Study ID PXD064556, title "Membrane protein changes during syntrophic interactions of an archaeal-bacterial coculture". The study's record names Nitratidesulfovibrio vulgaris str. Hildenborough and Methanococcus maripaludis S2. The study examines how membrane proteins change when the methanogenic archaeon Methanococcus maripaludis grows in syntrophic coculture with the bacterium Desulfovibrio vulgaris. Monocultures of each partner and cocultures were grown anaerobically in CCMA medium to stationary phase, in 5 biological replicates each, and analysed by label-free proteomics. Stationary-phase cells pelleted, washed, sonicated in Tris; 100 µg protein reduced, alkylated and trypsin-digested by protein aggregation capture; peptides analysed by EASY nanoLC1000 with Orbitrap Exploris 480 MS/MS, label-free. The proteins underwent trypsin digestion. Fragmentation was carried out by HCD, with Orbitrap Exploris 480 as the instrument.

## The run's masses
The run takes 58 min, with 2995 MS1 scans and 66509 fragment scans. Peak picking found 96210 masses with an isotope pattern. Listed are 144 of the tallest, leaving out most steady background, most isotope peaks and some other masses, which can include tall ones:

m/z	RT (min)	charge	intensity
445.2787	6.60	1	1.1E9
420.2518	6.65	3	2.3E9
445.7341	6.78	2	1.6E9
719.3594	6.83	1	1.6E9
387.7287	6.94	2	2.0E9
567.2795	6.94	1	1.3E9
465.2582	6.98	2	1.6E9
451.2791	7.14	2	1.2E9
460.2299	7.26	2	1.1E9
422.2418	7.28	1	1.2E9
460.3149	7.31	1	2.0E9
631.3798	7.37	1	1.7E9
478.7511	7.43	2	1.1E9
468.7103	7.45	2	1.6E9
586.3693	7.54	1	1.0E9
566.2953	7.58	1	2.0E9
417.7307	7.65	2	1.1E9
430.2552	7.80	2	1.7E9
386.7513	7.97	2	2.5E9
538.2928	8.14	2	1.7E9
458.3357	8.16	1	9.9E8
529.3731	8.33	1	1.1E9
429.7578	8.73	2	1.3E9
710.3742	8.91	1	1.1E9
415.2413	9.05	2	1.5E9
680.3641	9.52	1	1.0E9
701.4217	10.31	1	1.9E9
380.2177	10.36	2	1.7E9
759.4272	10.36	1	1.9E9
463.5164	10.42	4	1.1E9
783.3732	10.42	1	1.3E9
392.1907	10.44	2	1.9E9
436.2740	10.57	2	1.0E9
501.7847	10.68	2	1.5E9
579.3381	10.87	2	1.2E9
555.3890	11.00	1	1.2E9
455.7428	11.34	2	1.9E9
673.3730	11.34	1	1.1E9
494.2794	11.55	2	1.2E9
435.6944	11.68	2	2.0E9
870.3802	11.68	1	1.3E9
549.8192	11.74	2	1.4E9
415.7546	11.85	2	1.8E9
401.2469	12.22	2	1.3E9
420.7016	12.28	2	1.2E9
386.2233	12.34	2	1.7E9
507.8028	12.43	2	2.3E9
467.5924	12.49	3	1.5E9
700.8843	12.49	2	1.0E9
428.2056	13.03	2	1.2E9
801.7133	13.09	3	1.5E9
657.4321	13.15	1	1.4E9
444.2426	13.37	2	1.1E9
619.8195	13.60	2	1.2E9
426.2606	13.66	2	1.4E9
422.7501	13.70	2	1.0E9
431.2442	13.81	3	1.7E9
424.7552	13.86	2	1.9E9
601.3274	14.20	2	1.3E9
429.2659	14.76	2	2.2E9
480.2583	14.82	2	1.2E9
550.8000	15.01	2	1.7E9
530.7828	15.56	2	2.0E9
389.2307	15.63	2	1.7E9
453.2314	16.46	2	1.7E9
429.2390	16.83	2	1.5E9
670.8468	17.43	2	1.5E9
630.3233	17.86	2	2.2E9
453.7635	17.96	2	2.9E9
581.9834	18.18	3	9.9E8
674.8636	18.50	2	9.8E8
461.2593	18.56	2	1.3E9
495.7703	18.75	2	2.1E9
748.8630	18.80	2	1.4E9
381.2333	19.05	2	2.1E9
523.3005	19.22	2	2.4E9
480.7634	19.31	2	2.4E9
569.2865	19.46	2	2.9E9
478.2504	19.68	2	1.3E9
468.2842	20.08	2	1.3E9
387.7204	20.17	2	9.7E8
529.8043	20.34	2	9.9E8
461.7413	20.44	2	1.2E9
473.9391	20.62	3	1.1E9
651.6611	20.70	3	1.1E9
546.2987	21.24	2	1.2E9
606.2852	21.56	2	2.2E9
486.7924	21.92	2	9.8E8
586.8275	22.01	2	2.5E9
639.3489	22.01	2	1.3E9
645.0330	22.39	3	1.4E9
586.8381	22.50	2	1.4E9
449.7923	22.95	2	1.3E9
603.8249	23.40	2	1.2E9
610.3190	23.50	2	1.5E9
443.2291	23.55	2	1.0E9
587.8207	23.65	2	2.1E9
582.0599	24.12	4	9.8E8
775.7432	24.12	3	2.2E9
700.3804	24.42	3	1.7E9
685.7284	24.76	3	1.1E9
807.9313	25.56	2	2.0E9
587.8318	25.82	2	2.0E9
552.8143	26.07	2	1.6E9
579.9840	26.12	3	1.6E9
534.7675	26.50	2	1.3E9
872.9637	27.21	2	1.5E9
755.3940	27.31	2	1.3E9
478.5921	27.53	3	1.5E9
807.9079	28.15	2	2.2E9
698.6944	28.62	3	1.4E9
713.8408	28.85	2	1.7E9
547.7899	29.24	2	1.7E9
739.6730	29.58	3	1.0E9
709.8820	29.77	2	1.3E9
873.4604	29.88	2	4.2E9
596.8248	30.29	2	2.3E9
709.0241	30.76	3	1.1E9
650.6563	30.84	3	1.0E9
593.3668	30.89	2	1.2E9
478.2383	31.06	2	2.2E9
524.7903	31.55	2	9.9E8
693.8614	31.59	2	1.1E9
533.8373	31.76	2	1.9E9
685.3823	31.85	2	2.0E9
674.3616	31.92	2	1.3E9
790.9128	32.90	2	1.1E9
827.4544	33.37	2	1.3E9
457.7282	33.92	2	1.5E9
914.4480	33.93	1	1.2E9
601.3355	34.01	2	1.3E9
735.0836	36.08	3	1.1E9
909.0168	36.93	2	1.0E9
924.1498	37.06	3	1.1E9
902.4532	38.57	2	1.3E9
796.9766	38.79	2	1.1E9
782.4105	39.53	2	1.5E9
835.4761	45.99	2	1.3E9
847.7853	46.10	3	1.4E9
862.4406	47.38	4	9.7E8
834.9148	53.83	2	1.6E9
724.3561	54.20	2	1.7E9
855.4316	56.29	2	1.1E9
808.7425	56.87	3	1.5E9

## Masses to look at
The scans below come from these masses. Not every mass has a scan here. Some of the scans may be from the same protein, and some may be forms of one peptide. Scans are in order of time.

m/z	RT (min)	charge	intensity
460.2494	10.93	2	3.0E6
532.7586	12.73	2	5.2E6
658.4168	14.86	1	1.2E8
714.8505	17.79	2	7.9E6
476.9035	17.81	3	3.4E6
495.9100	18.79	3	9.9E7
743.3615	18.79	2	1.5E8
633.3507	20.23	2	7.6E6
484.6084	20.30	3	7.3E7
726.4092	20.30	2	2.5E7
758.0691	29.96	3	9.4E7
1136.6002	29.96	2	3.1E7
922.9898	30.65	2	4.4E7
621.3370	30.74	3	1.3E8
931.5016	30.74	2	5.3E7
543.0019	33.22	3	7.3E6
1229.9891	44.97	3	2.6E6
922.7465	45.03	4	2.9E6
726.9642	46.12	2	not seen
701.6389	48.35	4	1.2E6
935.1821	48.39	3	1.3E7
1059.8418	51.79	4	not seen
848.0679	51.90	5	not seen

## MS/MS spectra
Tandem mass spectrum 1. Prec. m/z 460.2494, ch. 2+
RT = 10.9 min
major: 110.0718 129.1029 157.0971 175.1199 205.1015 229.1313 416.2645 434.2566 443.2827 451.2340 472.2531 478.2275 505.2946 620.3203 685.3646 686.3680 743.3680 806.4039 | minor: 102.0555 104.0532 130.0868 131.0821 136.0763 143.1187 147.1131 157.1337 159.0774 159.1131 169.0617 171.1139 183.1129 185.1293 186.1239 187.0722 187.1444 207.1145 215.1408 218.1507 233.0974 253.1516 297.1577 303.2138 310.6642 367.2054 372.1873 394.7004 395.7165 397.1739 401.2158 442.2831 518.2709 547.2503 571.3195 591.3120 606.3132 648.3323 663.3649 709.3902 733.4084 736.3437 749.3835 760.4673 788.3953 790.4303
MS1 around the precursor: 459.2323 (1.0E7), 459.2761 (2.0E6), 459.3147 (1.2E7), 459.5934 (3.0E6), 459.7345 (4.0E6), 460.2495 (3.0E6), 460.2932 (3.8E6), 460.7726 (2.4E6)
Assigned peaks: 175.1199 y1; 806.4039 y8; 478.2275 y4; 648.3323 y6; 394.7004 y8-H2O 2+; 749.3835 y7; 171.1139 b2; 788.3953 y8-H2O; 143.1187 a2; 102.0555 immonium E; 591.3120 y5
Candidates: {"IGTGISSER": "99%"}
Source protein: Fumarate hydratase (fumA, Q6M0Y8, Methanococcus maripaludis)
Apparently also in the isolation window: EGLDAMKR, 2+, precursor 460.24. Ions: 187.0722 b2; 303.2138 y2; 434.2566 y3; 505.2946 y4; 620.3203 y5; 733.4084 y6; 790.4303 y7

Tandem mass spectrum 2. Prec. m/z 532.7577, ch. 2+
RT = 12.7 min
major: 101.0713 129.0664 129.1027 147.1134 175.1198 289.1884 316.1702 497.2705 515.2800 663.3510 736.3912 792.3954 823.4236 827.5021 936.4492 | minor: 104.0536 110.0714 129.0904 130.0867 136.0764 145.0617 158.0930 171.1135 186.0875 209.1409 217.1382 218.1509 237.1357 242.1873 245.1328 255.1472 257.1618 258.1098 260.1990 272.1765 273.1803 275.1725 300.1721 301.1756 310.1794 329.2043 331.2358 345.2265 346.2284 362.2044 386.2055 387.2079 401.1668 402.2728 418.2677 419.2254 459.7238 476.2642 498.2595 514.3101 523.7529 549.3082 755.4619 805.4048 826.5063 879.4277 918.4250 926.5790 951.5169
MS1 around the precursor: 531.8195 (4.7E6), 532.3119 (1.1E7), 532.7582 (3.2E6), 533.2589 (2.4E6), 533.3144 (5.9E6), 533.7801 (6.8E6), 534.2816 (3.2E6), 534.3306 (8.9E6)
Assigned peaks: 129.1027 y1-H2O; 936.4492 y9; 663.3510 y6; 129.0664 b2; 101.0713 a2; 147.1134 y1; 792.3954 y7; 418.2677 y4; 879.4277 y8; 242.1873 y2-H2O; 549.3082 y5; 459.7238 y9-H2O 2+; 130.0867 y1-NH3; 104.0536 immonium M; 186.0875 b3; 523.7529 p-H2O 2+; 331.2358 y3; 260.1990 y2; 158.0930 a3
Candidates: {"GAGSENMSALK": "99%"}
Source protein: Fumarate hydratase (fumA, Q6M0Y8, Methanococcus maripaludis)

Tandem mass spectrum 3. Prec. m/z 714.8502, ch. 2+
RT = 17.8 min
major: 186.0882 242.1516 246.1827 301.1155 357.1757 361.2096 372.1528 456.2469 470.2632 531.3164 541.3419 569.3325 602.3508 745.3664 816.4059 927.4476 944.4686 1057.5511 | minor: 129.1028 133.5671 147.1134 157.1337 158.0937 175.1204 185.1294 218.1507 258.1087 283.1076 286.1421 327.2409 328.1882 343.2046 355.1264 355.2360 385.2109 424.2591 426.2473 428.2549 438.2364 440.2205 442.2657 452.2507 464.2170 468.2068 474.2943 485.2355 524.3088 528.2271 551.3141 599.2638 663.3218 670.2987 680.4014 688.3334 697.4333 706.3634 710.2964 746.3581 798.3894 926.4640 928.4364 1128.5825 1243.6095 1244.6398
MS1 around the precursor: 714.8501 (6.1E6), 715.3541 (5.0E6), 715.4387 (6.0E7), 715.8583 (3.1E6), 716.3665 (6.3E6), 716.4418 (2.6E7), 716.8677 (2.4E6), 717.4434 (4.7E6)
Assigned peaks: 816.4059 y8; 372.1528 b4; 186.0882 b2; 745.3664 y7; 1057.5511 y10; 944.4686 y9; 301.1155 b3; 426.2473 y4; 129.1028 y1-H2O; 147.1134 y1; 158.0937 a2; 1128.5825 y11; 1243.6095 y12; 485.2355 b5; 355.1264 b4-NH3; 468.2068 b5-NH3; 258.1087 int. ADA; 798.3894 y8-H2O; 464.2170 y9-NH3 2+; 283.1076 b3-H2O; 218.1507 y2
Candidates: {"NADALQAGFDHAAK": "99%"}
Source protein: Pyruvate ferredoxin/flavodoxin oxidoreductase family protein (DVU_3347, Q725S7, Nitratidesulfovibrio vulgaris)

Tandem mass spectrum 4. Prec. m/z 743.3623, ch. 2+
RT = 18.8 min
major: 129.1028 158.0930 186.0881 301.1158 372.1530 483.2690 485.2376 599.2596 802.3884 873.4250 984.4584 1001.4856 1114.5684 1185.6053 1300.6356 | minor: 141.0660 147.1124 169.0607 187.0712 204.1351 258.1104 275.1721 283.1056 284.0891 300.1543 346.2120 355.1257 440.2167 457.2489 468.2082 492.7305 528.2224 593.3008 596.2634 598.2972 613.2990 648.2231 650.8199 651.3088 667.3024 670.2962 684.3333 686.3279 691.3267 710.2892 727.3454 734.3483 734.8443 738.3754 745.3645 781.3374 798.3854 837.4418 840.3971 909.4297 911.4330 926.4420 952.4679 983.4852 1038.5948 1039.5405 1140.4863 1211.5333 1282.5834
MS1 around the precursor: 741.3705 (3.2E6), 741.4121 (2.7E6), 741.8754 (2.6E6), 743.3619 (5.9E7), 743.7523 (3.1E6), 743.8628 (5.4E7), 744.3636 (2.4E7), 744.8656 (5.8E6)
Compared with scan 3, this peptide measures about 57.02 Da heavier. Recurring here: that scan's b2, b3, b4 and b5. Shifted by that mass: scan 3's y1 to 204.1351 (y2 here), y2 to 275.1721 (y3 here), y4 to 483.2690 (y5 here), y7 to 802.3884 (y8 here), y8 to 873.4250 (y9 here).
Assigned peaks: 873.4250 y9; 372.1530 b4; 802.3884 y8; 186.0881 b2; 1001.4856 y10; 984.4584 y10-NH3; 301.1158 b3; 1114.5684 y11; 158.0930 a2; 1185.6053 y12; 485.2376 b5; 483.2690 y5; 1300.6356 y13; 355.1257 b4-NH3; 204.1351 y2; 598.2972 y6; 650.8199 y13 2+; 275.1721 y3; 346.2120 y4; 745.3645 y7; 613.2990 b6; 1282.5834 b13; 468.2082 b5-NH3; 734.8443 p-NH3 2+; 284.0891 b3-NH3; 684.3333 b7; 734.3483 p-H2O 2+; 258.1104 int. ADA; 283.1056 b3-H2O; 492.7305 y10-NH3 2+; 187.0712 int. AD; 593.3008 y12 2+; 169.0607 b2-NH3; 667.3024 b7-NH3; 300.1543 int. DAL
Candidates: {"NADALQAGFDHAAKG": "99%"}
Source protein: Pyruvate ferredoxin/flavodoxin oxidoreductase family protein (DVU_3347, Q725S7, Nitratidesulfovibrio vulgaris)

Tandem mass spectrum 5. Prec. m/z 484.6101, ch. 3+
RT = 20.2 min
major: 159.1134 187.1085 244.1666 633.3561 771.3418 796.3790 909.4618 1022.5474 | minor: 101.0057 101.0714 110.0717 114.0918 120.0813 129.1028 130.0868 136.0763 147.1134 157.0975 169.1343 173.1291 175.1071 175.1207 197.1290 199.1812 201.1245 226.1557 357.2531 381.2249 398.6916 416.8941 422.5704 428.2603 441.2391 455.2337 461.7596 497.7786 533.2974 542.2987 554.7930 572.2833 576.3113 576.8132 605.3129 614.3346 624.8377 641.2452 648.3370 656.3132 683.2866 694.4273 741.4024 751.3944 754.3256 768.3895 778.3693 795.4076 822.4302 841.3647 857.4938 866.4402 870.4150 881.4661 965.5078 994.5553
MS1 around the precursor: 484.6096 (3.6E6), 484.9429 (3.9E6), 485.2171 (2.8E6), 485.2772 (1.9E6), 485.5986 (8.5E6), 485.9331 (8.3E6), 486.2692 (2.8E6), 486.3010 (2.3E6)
Assigned peaks: 159.1134 a2; 244.1666 y2; 187.1085 b2; 633.3561 y11 2+; 576.8132 y10 2+; 226.1557 y2-H2O; 129.1028 y1-H2O; 147.1134 y1; 110.0717 immonium H; 497.7786 y8 2+; 130.0868 y1-NH3; 857.4938 y7; 533.2974 y9 2+; 173.1291 int. IS-CO; 136.0763 immonium Y; 994.5553 y8; 624.8377 y11-NH3 2+; 357.2531 y3; 694.4273 y6; 201.1245 int. IS; 422.5704 y11 3+
Candidates: {"SVISAHYSHLIPK": "99%"}
Source protein: Pyruvate ferredoxin/flavodoxin oxidoreductase family protein (DVU_3347, Q725S7, Nitratidesulfovibrio vulgaris)
Apparently also in the isolation window: TTPSVVAFTDKER, 3+, precursor 484.26. Ions: 175.1207 y1; 648.3370 y5; 795.4076 y6; 866.4402 y7; 965.5078 y8

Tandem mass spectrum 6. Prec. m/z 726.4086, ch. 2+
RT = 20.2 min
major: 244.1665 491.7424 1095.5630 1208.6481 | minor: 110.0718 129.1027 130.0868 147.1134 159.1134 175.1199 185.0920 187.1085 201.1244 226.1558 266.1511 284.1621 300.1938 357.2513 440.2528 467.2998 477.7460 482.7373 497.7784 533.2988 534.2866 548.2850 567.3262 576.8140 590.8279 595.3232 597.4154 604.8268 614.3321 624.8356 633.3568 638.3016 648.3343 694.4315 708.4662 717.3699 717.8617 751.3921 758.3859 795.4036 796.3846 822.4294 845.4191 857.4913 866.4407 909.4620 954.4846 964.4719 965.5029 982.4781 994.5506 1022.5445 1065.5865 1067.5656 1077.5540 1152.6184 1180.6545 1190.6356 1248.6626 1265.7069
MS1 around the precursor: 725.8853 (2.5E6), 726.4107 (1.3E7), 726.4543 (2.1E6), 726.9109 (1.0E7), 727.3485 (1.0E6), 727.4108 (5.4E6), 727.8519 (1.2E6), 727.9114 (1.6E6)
The same neutral mass as scan 5, at another charge and at about the same time. Recurring here: scan 5's y3, y6, y7, y8, y8 2+, y9 2+, y10 2+ and y11 2+.
Assigned peaks: 244.1665 y2; 1208.6481 b11; 1095.5630 b10; 491.7424 b9 2+; 548.2850 b10 2+; 982.4781 b9; 226.1558 y2-H2O; 1152.6184 y10; 129.1027 y1-H2O; 159.1134 a2; 147.1134 y1; 187.1085 b2; 994.5506 y8; 633.3568 y11 2+; 758.3859 b7; 845.4191 b8; 357.2513 y3; 576.8140 y10 2+; 595.3232 b6; 1180.6545 a11; 1067.5656 a10; 857.4913 y7; 1065.5865 y9; 964.4719 b9-H2O; 497.7784 y8 2+; 110.0718 immonium H; 1265.7069 y11; 300.1938 b3; 954.4846 a9; 694.4315 y6; 1190.6356 b11-H2O; 567.3262 a6; 130.0868 y1-NH3; 604.8268 b11 2+; 482.7373 b9-H2O 2+; 533.2988 y9 2+; 440.2528 b5-H2O; 1077.5540 b10-H2O; 201.1244 int. IS
Candidates: {"SVISAHYSHLIPK": "99%"}
Source protein: Pyruvate ferredoxin/flavodoxin oxidoreductase family protein (DVU_3347, Q725S7, Nitratidesulfovibrio vulgaris)
Apparently also in the isolation window: TTPSVVAFTDKER, 2+, precursor 725.88. Ions: 175.1199 y1; 648.3343 y5; 795.4036 y6; 866.4407 y7; 965.5029 y8; 1248.6626 y11

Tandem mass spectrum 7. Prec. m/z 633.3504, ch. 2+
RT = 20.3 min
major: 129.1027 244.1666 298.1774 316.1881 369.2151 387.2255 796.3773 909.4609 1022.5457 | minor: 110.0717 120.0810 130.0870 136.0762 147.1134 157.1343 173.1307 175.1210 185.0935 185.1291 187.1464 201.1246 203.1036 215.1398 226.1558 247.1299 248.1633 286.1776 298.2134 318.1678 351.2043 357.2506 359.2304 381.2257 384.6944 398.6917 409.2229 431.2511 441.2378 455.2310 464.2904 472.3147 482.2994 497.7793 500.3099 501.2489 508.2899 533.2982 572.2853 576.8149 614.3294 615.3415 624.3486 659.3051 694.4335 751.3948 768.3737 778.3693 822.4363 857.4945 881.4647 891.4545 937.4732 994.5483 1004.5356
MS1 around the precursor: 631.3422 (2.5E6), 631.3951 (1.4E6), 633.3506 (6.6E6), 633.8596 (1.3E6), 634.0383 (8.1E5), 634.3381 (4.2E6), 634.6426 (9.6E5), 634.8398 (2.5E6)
Compared with scan 6, the neutral mass is about 186.12 Da lighter. Shared peaks include that scan's y2, y3, y6, y7, y8, y8 2+, y9 2+ and y10 2+. Shifted by that mass, divided by the ion's charge: scan 6's b9 to 796.3773 (b7 here), b9 2+ to 398.6917 (b7 2+ here), b10 to 909.4609 (b8 here), b10 2+ to 455.2310 (b8 2+ here), b11 to 1022.5457 (b9 here).
Assigned peaks: 244.1666 y2; 1022.5457 b9; 909.4609 b8; 129.1027 y1-H2O; 796.3773 b7; 147.1134 y1; 226.1558 y2-H2O; 110.0717 immonium H; 455.2310 b8 2+; 497.7793 y8 2+; 994.5483 y8; 881.4647 a8; 576.8149 y10 2+; 398.6917 b7 2+; 857.4945 y7; 572.2853 b5; 1004.5356 b9-H2O; 533.2982 y9 2+; 624.3486 p-H2O 2+; 778.3693 b7-H2O; 381.2257 a4; 409.2229 b4; 130.0870 y1-NH3; 694.4335 y6; 357.2506 y3; 136.0762 immonium Y; 201.1246 b2; 501.2489 int. YSHL; 891.4545 b8-H2O; 173.1307 a2
Candidates: {"ISAHYSHLIPK": "90%"}
Source protein: Pyruvate ferredoxin/flavodoxin oxidoreductase family protein (DVU_3347, Q725S7, Nitratidesulfovibrio vulgaris)

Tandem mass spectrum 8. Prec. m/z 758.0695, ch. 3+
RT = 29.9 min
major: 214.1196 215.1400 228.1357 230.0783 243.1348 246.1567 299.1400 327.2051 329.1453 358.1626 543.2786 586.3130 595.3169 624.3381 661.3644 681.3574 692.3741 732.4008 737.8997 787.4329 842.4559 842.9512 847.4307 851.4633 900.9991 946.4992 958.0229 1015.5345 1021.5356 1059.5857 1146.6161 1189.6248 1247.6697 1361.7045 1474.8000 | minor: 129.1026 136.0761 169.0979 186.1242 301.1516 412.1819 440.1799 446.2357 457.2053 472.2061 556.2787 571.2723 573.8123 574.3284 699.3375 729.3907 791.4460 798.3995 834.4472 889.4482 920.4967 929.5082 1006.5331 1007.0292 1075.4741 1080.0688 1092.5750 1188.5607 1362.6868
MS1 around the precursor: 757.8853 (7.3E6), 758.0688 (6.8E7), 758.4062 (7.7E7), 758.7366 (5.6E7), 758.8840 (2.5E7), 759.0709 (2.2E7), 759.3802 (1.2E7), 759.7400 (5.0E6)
Assigned peaks: 737.8997 y14 2+; 851.4633 y16 2+; 215.1400 a2; 847.4307 y8; 1015.5345 y20 2+; 787.4329 y15 2+; 946.4992 y9; 243.1348 b2; 842.9512 y16-NH3 2+; 681.3574 y13 2+; 1361.7045 y13; 1146.6161 y11; 1474.8000 y14; 732.4008 y7; 958.0229 y19 2+; 1059.5857 y10; 246.1567 y2; 842.4559 y16-H2O 2+; 1247.6697 y12; 228.1357 int. VQ; 329.1453 int. DGGV; 543.2786 a6; 358.1626 b3; 624.3381 y12 2+; 214.1196 int. GGV; 230.0783 int. DGG; 661.3644 y6; 900.9991 y17 2+; 327.2051 int. VQV; 446.2357 y4; 929.5082 y18 2+; 1007.0292 y20-NH3 2+; 571.2723 b6; 920.4967 y18-H2O 2+; 699.3375 b7; 574.3284 y5; 472.2061 b5; 573.8123 y11 2+; 729.3907 y14-NH3 2+; 798.3995 b8; 1006.5331 y20-H2O 2+
Candidates: {"LEDGGVQVLNTSLVDASKAEAR": "99%"}
Source protein: Pyruvate ferredoxin/flavodoxin oxidoreductase family protein (DVU_3347, Q725S7, Nitratidesulfovibrio vulgaris)
Apparently also in the isolation window: YYPATEVSFSVPR, 2+, precursor 758.38. Ions: 692.3741 y6; 791.4460 y7; 1021.5356 y9; 1092.5750 y10; 1189.6248 y11

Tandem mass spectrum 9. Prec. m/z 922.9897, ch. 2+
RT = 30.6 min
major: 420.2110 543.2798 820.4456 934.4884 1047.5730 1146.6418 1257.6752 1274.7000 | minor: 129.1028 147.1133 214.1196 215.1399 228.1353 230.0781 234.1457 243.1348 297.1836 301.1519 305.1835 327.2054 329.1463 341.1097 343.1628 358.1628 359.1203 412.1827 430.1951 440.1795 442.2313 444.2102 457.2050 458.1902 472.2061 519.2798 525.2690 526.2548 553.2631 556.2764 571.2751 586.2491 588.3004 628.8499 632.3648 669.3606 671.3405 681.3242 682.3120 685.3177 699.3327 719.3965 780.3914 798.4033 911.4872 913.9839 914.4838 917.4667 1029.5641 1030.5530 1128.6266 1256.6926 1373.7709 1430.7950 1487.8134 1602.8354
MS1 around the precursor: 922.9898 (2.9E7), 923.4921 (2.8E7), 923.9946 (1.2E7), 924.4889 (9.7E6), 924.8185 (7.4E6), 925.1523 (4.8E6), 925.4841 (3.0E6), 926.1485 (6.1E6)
Against scan 8, the neutral mass is about 427.22 Da lighter. Recurring here: scan 8's b2, b3, b5, b6, b7 and b8. Shifted by that mass: that scan's y6 to 234.1457 (y2 here), y7 to 305.1835 (y3 here), y8 to 420.2110 (y4 here), y9 to 519.2798 (y5 here), y10 to 632.3648 (y6 here).
Assigned peaks: 1047.5730 y10; 1274.7000 y12; 1146.6418 y11; 934.4884 y9; 420.2110 y4; 1257.6752 y12-NH3; 543.2798 a6; 820.4456 y8; 519.2798 y5; 719.3965 y7; 699.3327 b7; 329.1463 int. DGGV; 571.2751 b6; 798.4033 b8; 243.1348 b2; 215.1399 a2; 472.2061 b5; 230.0781 int. DGG; 305.1835 y3; 358.1628 b3; 234.1457 y2; 632.3648 y6; 1373.7709 y13; 1030.5530 y10-NH3; 228.1353 int. VQ; 1602.8354 y16; 129.1028 y1-H2O; 1256.6926 y12-H2O; 681.3242 b7-H2O; 553.2631 b6-H2O; 1430.7950 y14; 917.4667 y9-NH3; 1487.8134 y15; 780.3914 b8-H2O; 147.1133 y1; 914.4838 p-H2O 2+ isotope; 359.1203 int. EDGG; 1029.5641 y10-H2O; 911.4872 b9; 327.2054 int. VQV; 628.8499 y12-H2O 2+; 913.9839 p-H2O 2+; 444.2102 a5; 682.3120 b7-NH3; 214.1196 int. GGV; 1128.6266 y11-H2O; 671.3405 a7
Candidates: {"LEDGGVQVLNTSLVDASK": "99%"}
Source protein: Pyruvate ferredoxin/flavodoxin oxidoreductase family protein (DVU_3347, Q725S7, Nitratidesulfovibrio vulgaris)

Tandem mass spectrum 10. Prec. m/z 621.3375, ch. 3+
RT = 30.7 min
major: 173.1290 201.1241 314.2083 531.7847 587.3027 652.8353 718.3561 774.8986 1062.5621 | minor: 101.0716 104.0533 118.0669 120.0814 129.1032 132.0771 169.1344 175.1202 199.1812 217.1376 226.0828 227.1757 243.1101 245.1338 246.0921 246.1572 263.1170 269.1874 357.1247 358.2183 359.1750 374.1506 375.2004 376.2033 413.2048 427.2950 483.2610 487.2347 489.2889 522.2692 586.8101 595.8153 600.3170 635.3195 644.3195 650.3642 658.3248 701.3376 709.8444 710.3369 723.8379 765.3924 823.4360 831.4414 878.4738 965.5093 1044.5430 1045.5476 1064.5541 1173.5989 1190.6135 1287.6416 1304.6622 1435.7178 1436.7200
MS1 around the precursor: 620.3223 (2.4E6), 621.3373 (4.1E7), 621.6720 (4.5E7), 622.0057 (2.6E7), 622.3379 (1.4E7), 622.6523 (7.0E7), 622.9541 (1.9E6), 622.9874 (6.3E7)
Assigned peaks: 1062.5621 y9; 173.1290 a2; 718.3561 y12 2+; 201.1241 b2; 774.8986 y13 2+; 531.7847 y9 2+; 314.2083 b3; 587.3027 y10-NH3 2+; 652.8353 y11 2+; 199.1812 int. LI-CO; 831.4414 y14 2+; 650.3642 y5; 243.1101 int. NQ; 246.1572 y2; 227.1757 int. LI; 586.8101 y10-H2O 2+; 965.5093 y8; 374.1506 int. MNQ; 709.8444 y12-NH3 2+; 1304.6622 y11; 246.0921 int. MN; 765.3924 y6; 217.1376 int. IM-CO; 522.2692 y4; 1190.6135 y10; 644.3195 y11-NH3 2+; 101.0716 immonium Q; 359.1750 int. IMN; 487.2347 int. IMNQ; 245.1338 int. IM; 104.0533 immonium M; 878.4738 y7; 1173.5989 y10-NH3; 175.1202 y1; 595.8153 y10 2+; 1287.6416 y11-NH3; 1436.7200 y12 isotope; 427.2950 b4; 1045.5476 y9-H2O isotope; 375.2004 y3; 1435.7178 y12; 1044.5430 y9-H2O; 483.2610 y8 2+; 120.0814 immonium F; 413.2048 int. PSLD; 358.2183 int. IIM
Candidates: {"SLIIMNQPSLDKFEAR": "99%"}
Source protein: Pyruvate ferredoxin/flavodoxin oxidoreductase family protein (DVU_3347, Q725S7, Nitratidesulfovibrio vulgaris)

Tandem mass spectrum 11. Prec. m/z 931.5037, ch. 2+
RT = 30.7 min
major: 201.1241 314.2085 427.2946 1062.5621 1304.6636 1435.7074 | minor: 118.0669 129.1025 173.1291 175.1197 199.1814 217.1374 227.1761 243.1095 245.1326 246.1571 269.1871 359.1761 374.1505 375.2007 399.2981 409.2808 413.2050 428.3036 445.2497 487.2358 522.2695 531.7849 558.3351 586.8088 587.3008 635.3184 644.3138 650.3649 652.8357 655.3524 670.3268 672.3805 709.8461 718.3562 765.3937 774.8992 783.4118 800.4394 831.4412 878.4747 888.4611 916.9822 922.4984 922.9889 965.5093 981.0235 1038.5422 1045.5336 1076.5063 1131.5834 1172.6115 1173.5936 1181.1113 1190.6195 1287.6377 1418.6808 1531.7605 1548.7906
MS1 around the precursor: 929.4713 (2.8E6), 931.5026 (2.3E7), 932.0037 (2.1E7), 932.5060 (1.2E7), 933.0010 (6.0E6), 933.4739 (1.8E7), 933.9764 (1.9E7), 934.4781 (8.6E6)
The same neutral mass as scan 10, in a different charge state and at about the same time. Recurring here: scan 10's y9 2+, y10, y11, y11 2+, y12, y12 2+, y13 2+ and y14 2+.
Assigned peaks: 1062.5621 y9; 314.2085 b3; 1304.6636 y11; 1435.7074 y12; 201.1241 b2; 427.2946 b4; 774.8992 y13 2+; 650.3649 y5; 1190.6195 y10; 718.3562 y12 2+; 1548.7906 y13; 800.4394 b7; 173.1291 a2; 246.1571 y2; 831.4412 y14 2+; 1287.6377 y11-NH3; 922.9889 p-NH3 2+; 1173.5936 y10-NH3; 1418.6808 y12-NH3; 652.8357 y11 2+; 558.3351 b5; 765.3937 y6; 965.5093 y8; 522.2695 y4; 175.1197 y1; 227.1761 int. LI; 587.3008 y10-NH3 2+; 374.1505 int. MNQ; 672.3805 b6; 709.8461 y12-NH3 2+; 399.2981 a4; 783.4118 b7-NH3; 359.1761 int. IMN; 243.1095 int. NQ; 199.1814 int. LI-CO; 487.2358 int. IMNQ; 531.7849 y9 2+; 413.2050 int. PSLD; 375.2007 y3; 1045.5336 y9-NH3; 878.4747 y7; 655.3524 b6-NH3; 922.4984 p-H2O 2+; 1531.7605 y13-NH3; 245.1326 int. IM; 1172.6115 y10-H2O; 217.1374 int. IM-CO; 586.8088 y10-H2O 2+; 409.2808 b4-H2O
Candidates: {"SLIIMNQPSLDKFEAR": "99%"}
Source protein: Pyruvate ferredoxin/flavodoxin oxidoreductase family protein (DVU_3347, Q725S7, Nitratidesulfovibrio vulgaris)

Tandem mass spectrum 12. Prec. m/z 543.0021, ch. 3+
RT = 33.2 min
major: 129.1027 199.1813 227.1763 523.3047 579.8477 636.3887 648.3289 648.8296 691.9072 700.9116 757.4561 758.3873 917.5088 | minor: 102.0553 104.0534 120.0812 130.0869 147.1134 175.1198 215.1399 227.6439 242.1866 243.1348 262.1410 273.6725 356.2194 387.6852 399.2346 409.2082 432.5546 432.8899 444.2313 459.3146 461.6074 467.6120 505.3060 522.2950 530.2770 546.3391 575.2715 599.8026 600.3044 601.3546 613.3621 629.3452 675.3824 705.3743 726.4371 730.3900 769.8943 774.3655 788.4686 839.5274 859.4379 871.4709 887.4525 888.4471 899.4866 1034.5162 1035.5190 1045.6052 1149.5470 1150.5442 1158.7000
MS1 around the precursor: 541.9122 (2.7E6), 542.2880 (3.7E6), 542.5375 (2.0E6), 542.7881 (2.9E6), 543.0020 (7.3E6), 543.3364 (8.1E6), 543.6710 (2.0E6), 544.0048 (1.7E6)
Assigned peaks: 700.9116 y12 2+; 199.1813 a2; 757.4561 y13 2+; 917.5088 y8; 523.3047 y9 2+; 691.9072 y12-H2O 2+; 579.8477 y10 2+; 227.1763 b2; 636.3887 y11 2+; 1045.6052 y9; 788.4686 y7; 243.1348 int. IE; 356.2194 b3; 546.3391 y5; 675.3824 y6; 215.1399 int. IE-CO; 102.0553 immonium E; 175.1198 y1; 505.3060 y13 3+; 242.1866 int. IK; 613.3621 b11 2+; 1158.7000 y10; 273.6725 y5 2+; 839.5274 b7; 467.6120 y12 3+
Candidates: {"IIEIIKEIESGVKR": "99%"}
Source protein: Fumarate hydratase (fumA, Q6M0Y8, Methanococcus maripaludis)
Apparently also in the isolation window: IREMVELPMRYPELFDK, 4+, precursor 542.29. Ions: 147.1134 y1; 262.1410 y2; 399.2346 b3; 409.2082 y3; 522.2950 y4; 530.2770 b4; 629.3452 b5; 758.3873 b6; 871.4709 b7

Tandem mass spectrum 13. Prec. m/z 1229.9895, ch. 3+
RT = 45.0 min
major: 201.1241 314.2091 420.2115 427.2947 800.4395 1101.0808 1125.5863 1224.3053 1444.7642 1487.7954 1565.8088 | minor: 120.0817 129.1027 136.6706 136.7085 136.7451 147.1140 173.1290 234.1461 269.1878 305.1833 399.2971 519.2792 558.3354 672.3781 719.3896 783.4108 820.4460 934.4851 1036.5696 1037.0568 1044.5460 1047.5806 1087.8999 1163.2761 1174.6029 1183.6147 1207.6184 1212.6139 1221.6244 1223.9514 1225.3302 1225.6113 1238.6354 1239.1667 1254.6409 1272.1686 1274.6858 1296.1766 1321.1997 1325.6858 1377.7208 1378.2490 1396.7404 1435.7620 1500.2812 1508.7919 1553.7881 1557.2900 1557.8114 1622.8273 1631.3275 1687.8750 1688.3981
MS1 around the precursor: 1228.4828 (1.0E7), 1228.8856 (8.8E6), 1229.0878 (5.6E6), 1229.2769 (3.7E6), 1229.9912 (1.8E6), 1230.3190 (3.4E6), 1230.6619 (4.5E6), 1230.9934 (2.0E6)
Relative to scan 11, the neutral mass is about 1825.95 Da heavier. Shared peaks include scan 11's b2, b3, b4, b5, b6 and b7. Shifted by that mass, divided by the ion's charge: scan 11's y9 2+ to 1444.7642 (y27 2+ here), y11 2+ to 1565.8088 (y29 2+ here), y12 2+ to 1631.3275 (y30 2+ here).
Assigned peaks: 1444.7642 y27 2+; 314.2091 b3; 427.2947 b4; 1224.3053 p-NH3 3+; 201.1241 b2; 1565.8088 y29 2+; 800.4395 b7; 1487.7954 b13; 1101.0808 b19 2+; 1125.5863 y31 3+; 420.2115 y4; 1500.2812 y28-NH3 2+; 1631.3275 y30 2+; 305.1833 y3; 129.1027 y1-H2O; 1163.2761 y32 3+; 173.1290 a2; 558.3354 b5; 1047.5806 y10; 934.4851 y9; 1036.5696 y20 2+; 234.1461 y2; 519.2792 y5; 672.3781 b6; 1687.8750 b15; 1557.2900 y29-NH3 2+; 1435.7620 y27-H2O 2+; 1377.7208 b25 2+; 783.4108 b7-NH3; 147.1140 y1; 1274.6858 y12; 1296.1766 y24 2+; 719.3896 y7; 1174.6029 y22 2+; 1207.6184 b22 2+; 399.2971 a4; 1508.7919 y28 2+; 1321.1997 b24 2+; 1212.6139 b11; 120.0817 immonium F; 820.4460 y8; 1622.8273 y30-NH3 2+
Candidates: {"SLIIMNQPSLDKFEARLEDGGVQVLNTSLVDASK": "99%"}
Source protein: Pyruvate ferredoxin/flavodoxin oxidoreductase family protein (DVU_3347, Q725S7, Nitratidesulfovibrio vulgaris)

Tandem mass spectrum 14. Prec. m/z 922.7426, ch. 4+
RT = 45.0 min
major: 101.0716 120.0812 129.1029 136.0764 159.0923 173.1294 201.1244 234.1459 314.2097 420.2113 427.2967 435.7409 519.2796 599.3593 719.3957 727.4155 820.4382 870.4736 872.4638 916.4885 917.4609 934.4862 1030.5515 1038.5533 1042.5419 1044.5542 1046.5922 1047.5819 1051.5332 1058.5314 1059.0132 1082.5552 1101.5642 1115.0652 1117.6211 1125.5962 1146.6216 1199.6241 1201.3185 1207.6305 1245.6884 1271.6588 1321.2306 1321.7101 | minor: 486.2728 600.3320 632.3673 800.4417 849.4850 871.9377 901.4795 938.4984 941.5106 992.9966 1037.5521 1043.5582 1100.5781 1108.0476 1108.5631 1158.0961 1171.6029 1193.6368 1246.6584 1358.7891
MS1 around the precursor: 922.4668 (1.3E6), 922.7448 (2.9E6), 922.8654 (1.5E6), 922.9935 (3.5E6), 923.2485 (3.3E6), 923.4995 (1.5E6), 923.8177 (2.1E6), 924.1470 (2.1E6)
Same neutral mass as scan 13, in a different charge state and at about the same time. Recurring here: that scan's y2, y4, y5, y7, y8, y9, y10 and y31 3+.
Assigned peaks: 934.4862 y9; 1271.6588 b23 2+; 201.1244 b2; 314.2097 b3; 173.1294 a2; 1047.5819 y10; 1207.6305 b22 2+; 820.4382 y8; 129.1029 y1-H2O; 719.3957 y7; 101.0716 immonium Q; 1125.5962 y31 3+; 917.4609 y9-NH3; 120.0812 immonium F; 420.2113 y4; 234.1459 y2; 1030.5515 y10-NH3; 916.4885 y9-H2O; 427.2967 b4; 519.2796 y5; 1158.0961 b21 2+; 1043.5582 b18 2+; 632.3673 y6; 800.4417 b7
Candidates: {"SLIIMNQPSLDKFEARLEDGGVQVLNTSLVDASK": "90%"}
Source protein: Pyruvate ferredoxin/flavodoxin oxidoreductase family protein (DVU_3347, Q725S7, Nitratidesulfovibrio vulgaris)

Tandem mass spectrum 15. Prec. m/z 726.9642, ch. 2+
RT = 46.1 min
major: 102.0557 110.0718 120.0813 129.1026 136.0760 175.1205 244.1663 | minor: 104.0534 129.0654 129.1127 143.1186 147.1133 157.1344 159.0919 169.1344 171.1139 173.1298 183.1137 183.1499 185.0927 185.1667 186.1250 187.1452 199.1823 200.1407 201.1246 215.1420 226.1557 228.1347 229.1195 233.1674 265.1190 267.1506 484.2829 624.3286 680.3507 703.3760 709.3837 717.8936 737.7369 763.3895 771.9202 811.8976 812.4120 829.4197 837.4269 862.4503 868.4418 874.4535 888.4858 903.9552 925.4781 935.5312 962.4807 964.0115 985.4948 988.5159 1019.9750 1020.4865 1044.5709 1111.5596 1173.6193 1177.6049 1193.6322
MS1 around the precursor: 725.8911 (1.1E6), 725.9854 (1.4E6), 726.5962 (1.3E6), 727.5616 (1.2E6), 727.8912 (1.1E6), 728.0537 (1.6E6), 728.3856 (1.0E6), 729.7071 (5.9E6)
Assigned peaks: no ion series assigned
Candidates: unknown

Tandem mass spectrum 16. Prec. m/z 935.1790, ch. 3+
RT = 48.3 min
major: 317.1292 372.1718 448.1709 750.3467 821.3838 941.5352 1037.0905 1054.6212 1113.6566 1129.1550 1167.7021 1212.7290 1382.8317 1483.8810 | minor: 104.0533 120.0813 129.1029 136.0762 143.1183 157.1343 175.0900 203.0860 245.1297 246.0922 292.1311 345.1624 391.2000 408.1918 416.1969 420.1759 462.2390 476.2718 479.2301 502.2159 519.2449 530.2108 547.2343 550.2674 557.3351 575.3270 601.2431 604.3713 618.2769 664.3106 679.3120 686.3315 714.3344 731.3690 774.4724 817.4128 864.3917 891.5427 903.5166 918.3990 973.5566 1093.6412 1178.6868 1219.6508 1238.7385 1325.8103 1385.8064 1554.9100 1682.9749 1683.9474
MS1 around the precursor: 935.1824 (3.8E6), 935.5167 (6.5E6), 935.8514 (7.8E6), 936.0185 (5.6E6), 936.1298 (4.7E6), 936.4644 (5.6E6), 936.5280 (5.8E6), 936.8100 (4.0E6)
Assigned peaks: 1113.6566 y10; 317.1292 b3; 1212.7290 y11; 1129.1550 y22 2+; 1382.8317 y13; 1037.0905 y20 2+; 448.1709 b4; 1483.8810 y14; 1554.9100 y15; 129.1029 y1-H2O; 136.0762 immonium Y; 416.1969 int. ANMV; 1093.6412 y21 2+; 175.0900 a2; 547.2343 b5; 1178.6868 y23 2+; 557.3351 y10 2+; 519.2449 a5; 391.2000 int. YVQ; 604.3713 y5; 618.2769 b6; 345.1624 int. NMV; 203.0860 b2; 104.0533 immonium M; 774.4724 y7; 731.3690 b7; 1682.9749 y16; 1325.8103 y12; 903.5166 y8; 292.1311 int. GAY; 476.2718 y4; 420.1759 a4; 601.2431 b6-NH3; 530.2108 b5-NH3; 714.3344 b7-NH3; 246.0922 int. NM; 462.2390 int. AYVQ
Candidates: {"MANMVALGAYVQATGIVPLEAVKESLK": "99%"}
Source protein: Pyruvate ferredoxin/flavodoxin oxidoreductase family protein (DVU_3347, Q725S7, Nitratidesulfovibrio vulgaris)
Apparently also in the isolation window: GLEGEFALLPLEDGGLLK, 2+, precursor 936.02. Ions: 817.4128 b8; 941.5352 y9; 1054.6212 y10; 1167.7021 y11; 1238.7385 y12; 1385.8064 y13

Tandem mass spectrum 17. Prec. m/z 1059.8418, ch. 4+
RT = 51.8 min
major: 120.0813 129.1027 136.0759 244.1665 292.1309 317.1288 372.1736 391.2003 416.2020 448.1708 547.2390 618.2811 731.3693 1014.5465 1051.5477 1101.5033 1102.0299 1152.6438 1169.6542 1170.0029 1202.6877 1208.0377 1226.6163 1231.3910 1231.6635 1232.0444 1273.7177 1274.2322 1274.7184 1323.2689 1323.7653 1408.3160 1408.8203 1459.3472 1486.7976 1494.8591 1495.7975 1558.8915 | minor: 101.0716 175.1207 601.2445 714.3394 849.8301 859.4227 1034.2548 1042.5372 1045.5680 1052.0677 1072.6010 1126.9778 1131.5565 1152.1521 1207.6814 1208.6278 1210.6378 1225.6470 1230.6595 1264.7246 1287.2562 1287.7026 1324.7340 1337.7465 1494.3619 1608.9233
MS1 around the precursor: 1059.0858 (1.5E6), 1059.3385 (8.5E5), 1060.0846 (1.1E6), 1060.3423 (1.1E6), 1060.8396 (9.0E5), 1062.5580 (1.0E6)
Compared with scan 16, this peptide measures about 1432.82 Da heavier. The peaks in common include scan 16's b3, b4, b5, b6 and b7.
Assigned peaks: 317.1288 b3; 1323.7653 y24 2+ isotope; 244.1665 y2; 1273.7177 y23 2+; 1408.8203 y26 2+ isotope; 129.1027 y1-H2O; 1494.8591 y28 2+ isotope; 136.0759 immonium Y; 391.2003 int. YVQ; 448.1708 b4; 1323.2689 y24 2+; 547.2390 b5; 1408.3160 y26 2+; 292.1309 int. GAY; 731.3693 b7; 416.2020 int. ANMV; 618.2811 b6; 1264.7246 y23-H2O 2+; 714.3394 b7-NH3; 1210.6378 b35 3+; 1494.3619 y28 2+; 601.2445 b6-NH3; 101.0716 immonium Q; 859.4227 b9
Candidates: {"MANMVALGAYVQATGIVPLEAVKESLKSVISAHYSHLIPK": "90%"}
Source protein: Pyruvate ferredoxin/flavodoxin oxidoreductase family protein (DVU_3347, Q725S7, Nitratidesulfovibrio vulgaris)

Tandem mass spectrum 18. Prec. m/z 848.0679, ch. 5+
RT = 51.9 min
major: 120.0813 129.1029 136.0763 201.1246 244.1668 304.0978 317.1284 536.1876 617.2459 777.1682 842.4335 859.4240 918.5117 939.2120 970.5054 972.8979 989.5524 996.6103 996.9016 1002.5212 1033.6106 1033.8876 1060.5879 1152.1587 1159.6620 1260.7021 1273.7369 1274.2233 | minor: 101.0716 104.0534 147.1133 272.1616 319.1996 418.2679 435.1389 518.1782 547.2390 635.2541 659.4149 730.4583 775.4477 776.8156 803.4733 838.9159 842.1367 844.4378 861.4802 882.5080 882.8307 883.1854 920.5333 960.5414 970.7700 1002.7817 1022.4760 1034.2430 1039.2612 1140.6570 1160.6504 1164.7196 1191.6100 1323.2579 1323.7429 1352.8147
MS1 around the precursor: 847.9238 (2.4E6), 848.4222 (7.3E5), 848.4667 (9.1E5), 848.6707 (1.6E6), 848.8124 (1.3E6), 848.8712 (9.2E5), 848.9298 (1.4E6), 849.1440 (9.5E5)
The same neutral mass as scan 17, at another charge and at about the same time. Recurring here: that scan's b3, b5, b9, y2, y23 2+ and y24 2+.
Assigned peaks: 1273.7369 y23 2+; 244.1668 y2; 1159.6620 y21-H2O 2+; 136.0763 immonium Y; 972.8979 y27 3+; 939.2120 y26 3+; 129.1029 y1-H2O; 859.4240 b9; 317.1284 b3; 882.5080 y24 3+; 1022.4760 b10; 272.1616 int. TGI; 104.0534 immonium M; 1323.2579 y24 2+; 147.1133 y1; 101.0716 immonium Q; 547.2390 b5; 1039.2612 y29 3+
Candidates: {"MANMVALGAYVQATGIVPLEAVKESLKSVISAHYSHLIPK": "90%"}
Source protein: Pyruvate ferredoxin/flavodoxin oxidoreductase family protein (DVU_3347, Q725S7, Nitratidesulfovibrio vulgaris)
Apparently also in the isolation window: DMGMTVAAGMAIQVTAK, 2+, precursor 847.92. Ions: 304.0978 b3; 319.1996 y3; 418.2679 y4; 435.1389 b4; 536.1876 b5; 635.2541 b6; 659.4149 y6; 918.5117 y9; 989.5524 y10; 1060.5879 y11; 1260.7021 y13

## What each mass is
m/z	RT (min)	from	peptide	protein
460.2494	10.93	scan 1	IGTGISSER	fumA
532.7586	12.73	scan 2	GAGSENMSALK	fumA
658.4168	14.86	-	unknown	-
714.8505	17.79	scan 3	NADALQAGFDHAAK	Pyruvate ferredoxin/flavodoxin oxidoreductase family protein (Q725S7)
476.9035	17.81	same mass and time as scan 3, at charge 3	NADALQAGFDHAAK	Pyruvate ferredoxin/flavodoxin oxidoreductase family protein (Q725S7)
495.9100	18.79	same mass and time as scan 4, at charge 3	NADALQAGFDHAAKG	Pyruvate ferredoxin/flavodoxin oxidoreductase family protein (Q725S7)
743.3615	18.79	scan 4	NADALQAGFDHAAKG	Pyruvate ferredoxin/flavodoxin oxidoreductase family protein (Q725S7)
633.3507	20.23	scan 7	ISAHYSHLIPK	Pyruvate ferredoxin/flavodoxin oxidoreductase family protein (Q725S7)
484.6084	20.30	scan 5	SVISAHYSHLIPK	Pyruvate ferredoxin/flavodoxin oxidoreductase family protein (Q725S7)
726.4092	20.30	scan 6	SVISAHYSHLIPK	Pyruvate ferredoxin/flavodoxin oxidoreductase family protein (Q725S7)
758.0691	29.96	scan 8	LEDGGVQVLNTSLVDASKAEAR	Pyruvate ferredoxin/flavodoxin oxidoreductase family protein (Q725S7)
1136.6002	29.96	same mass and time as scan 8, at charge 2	LEDGGVQVLNTSLVDASKAEAR	Pyruvate ferredoxin/flavodoxin oxidoreductase family protein (Q725S7)
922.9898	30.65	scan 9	LEDGGVQVLNTSLVDASK	Pyruvate ferredoxin/flavodoxin oxidoreductase family protein (Q725S7)
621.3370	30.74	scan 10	SLIIMNQPSLDKFEAR	Pyruvate ferredoxin/flavodoxin oxidoreductase family protein (Q725S7)
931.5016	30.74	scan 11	SLIIMNQPSLDKFEAR	Pyruvate ferredoxin/flavodoxin oxidoreductase family protein (Q725S7)
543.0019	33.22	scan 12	IIEIIKEIESGVKR	fumA
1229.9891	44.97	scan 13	SLIIMNQPSLDKFEARLEDGGVQVLNTSLVDASK	Pyruvate ferredoxin/flavodoxin oxidoreductase family protein (Q725S7)
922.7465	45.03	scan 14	SLIIMNQPSLDKFEARLEDGGVQVLNTSLVDASK	Pyruvate ferredoxin/flavodoxin oxidoreductase family protein (Q725S7)
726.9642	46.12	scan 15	unknown	-
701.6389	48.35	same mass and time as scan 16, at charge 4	MANMVALGAYVQATGIVPLEAVKESLK	Pyruvate ferredoxin/flavodoxin oxidoreductase family protein (Q725S7)
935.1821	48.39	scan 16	MANMVALGAYVQATGIVPLEAVKESLK	Pyruvate ferredoxin/flavodoxin oxidoreductase family protein (Q725S7)
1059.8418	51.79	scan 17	MANMVALGAYVQATGIVPLEAVKESLKSVISAHYSHLIPK	Pyruvate ferredoxin/flavodoxin oxidoreductase family protein (Q725S7)
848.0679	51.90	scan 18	MANMVALGAYVQATGIVPLEAVKESLKSVISAHYSHLIPK	Pyruvate ferredoxin/flavodoxin oxidoreductase family protein (Q725S7)

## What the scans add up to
- Scans 1, 2 and 12: 3 peptides of Fumarate hydratase (fumA, Q6M0Y8, Methanococcus maripaludis). These scans cover residues 72-94 and 145-155 of its 281 residues.
- Scans 3, 4, 5, 6, 7, 8, 9, 10, 11, 13, 14, 16, 17 and 18: 10 peptides of Pyruvate ferredoxin/flavodoxin oxidoreductase family protein (DVU_3347, Q725S7, Nitratidesulfovibrio vulgaris). These scans cover residues 71-108 and 128-182 of its 182 residues.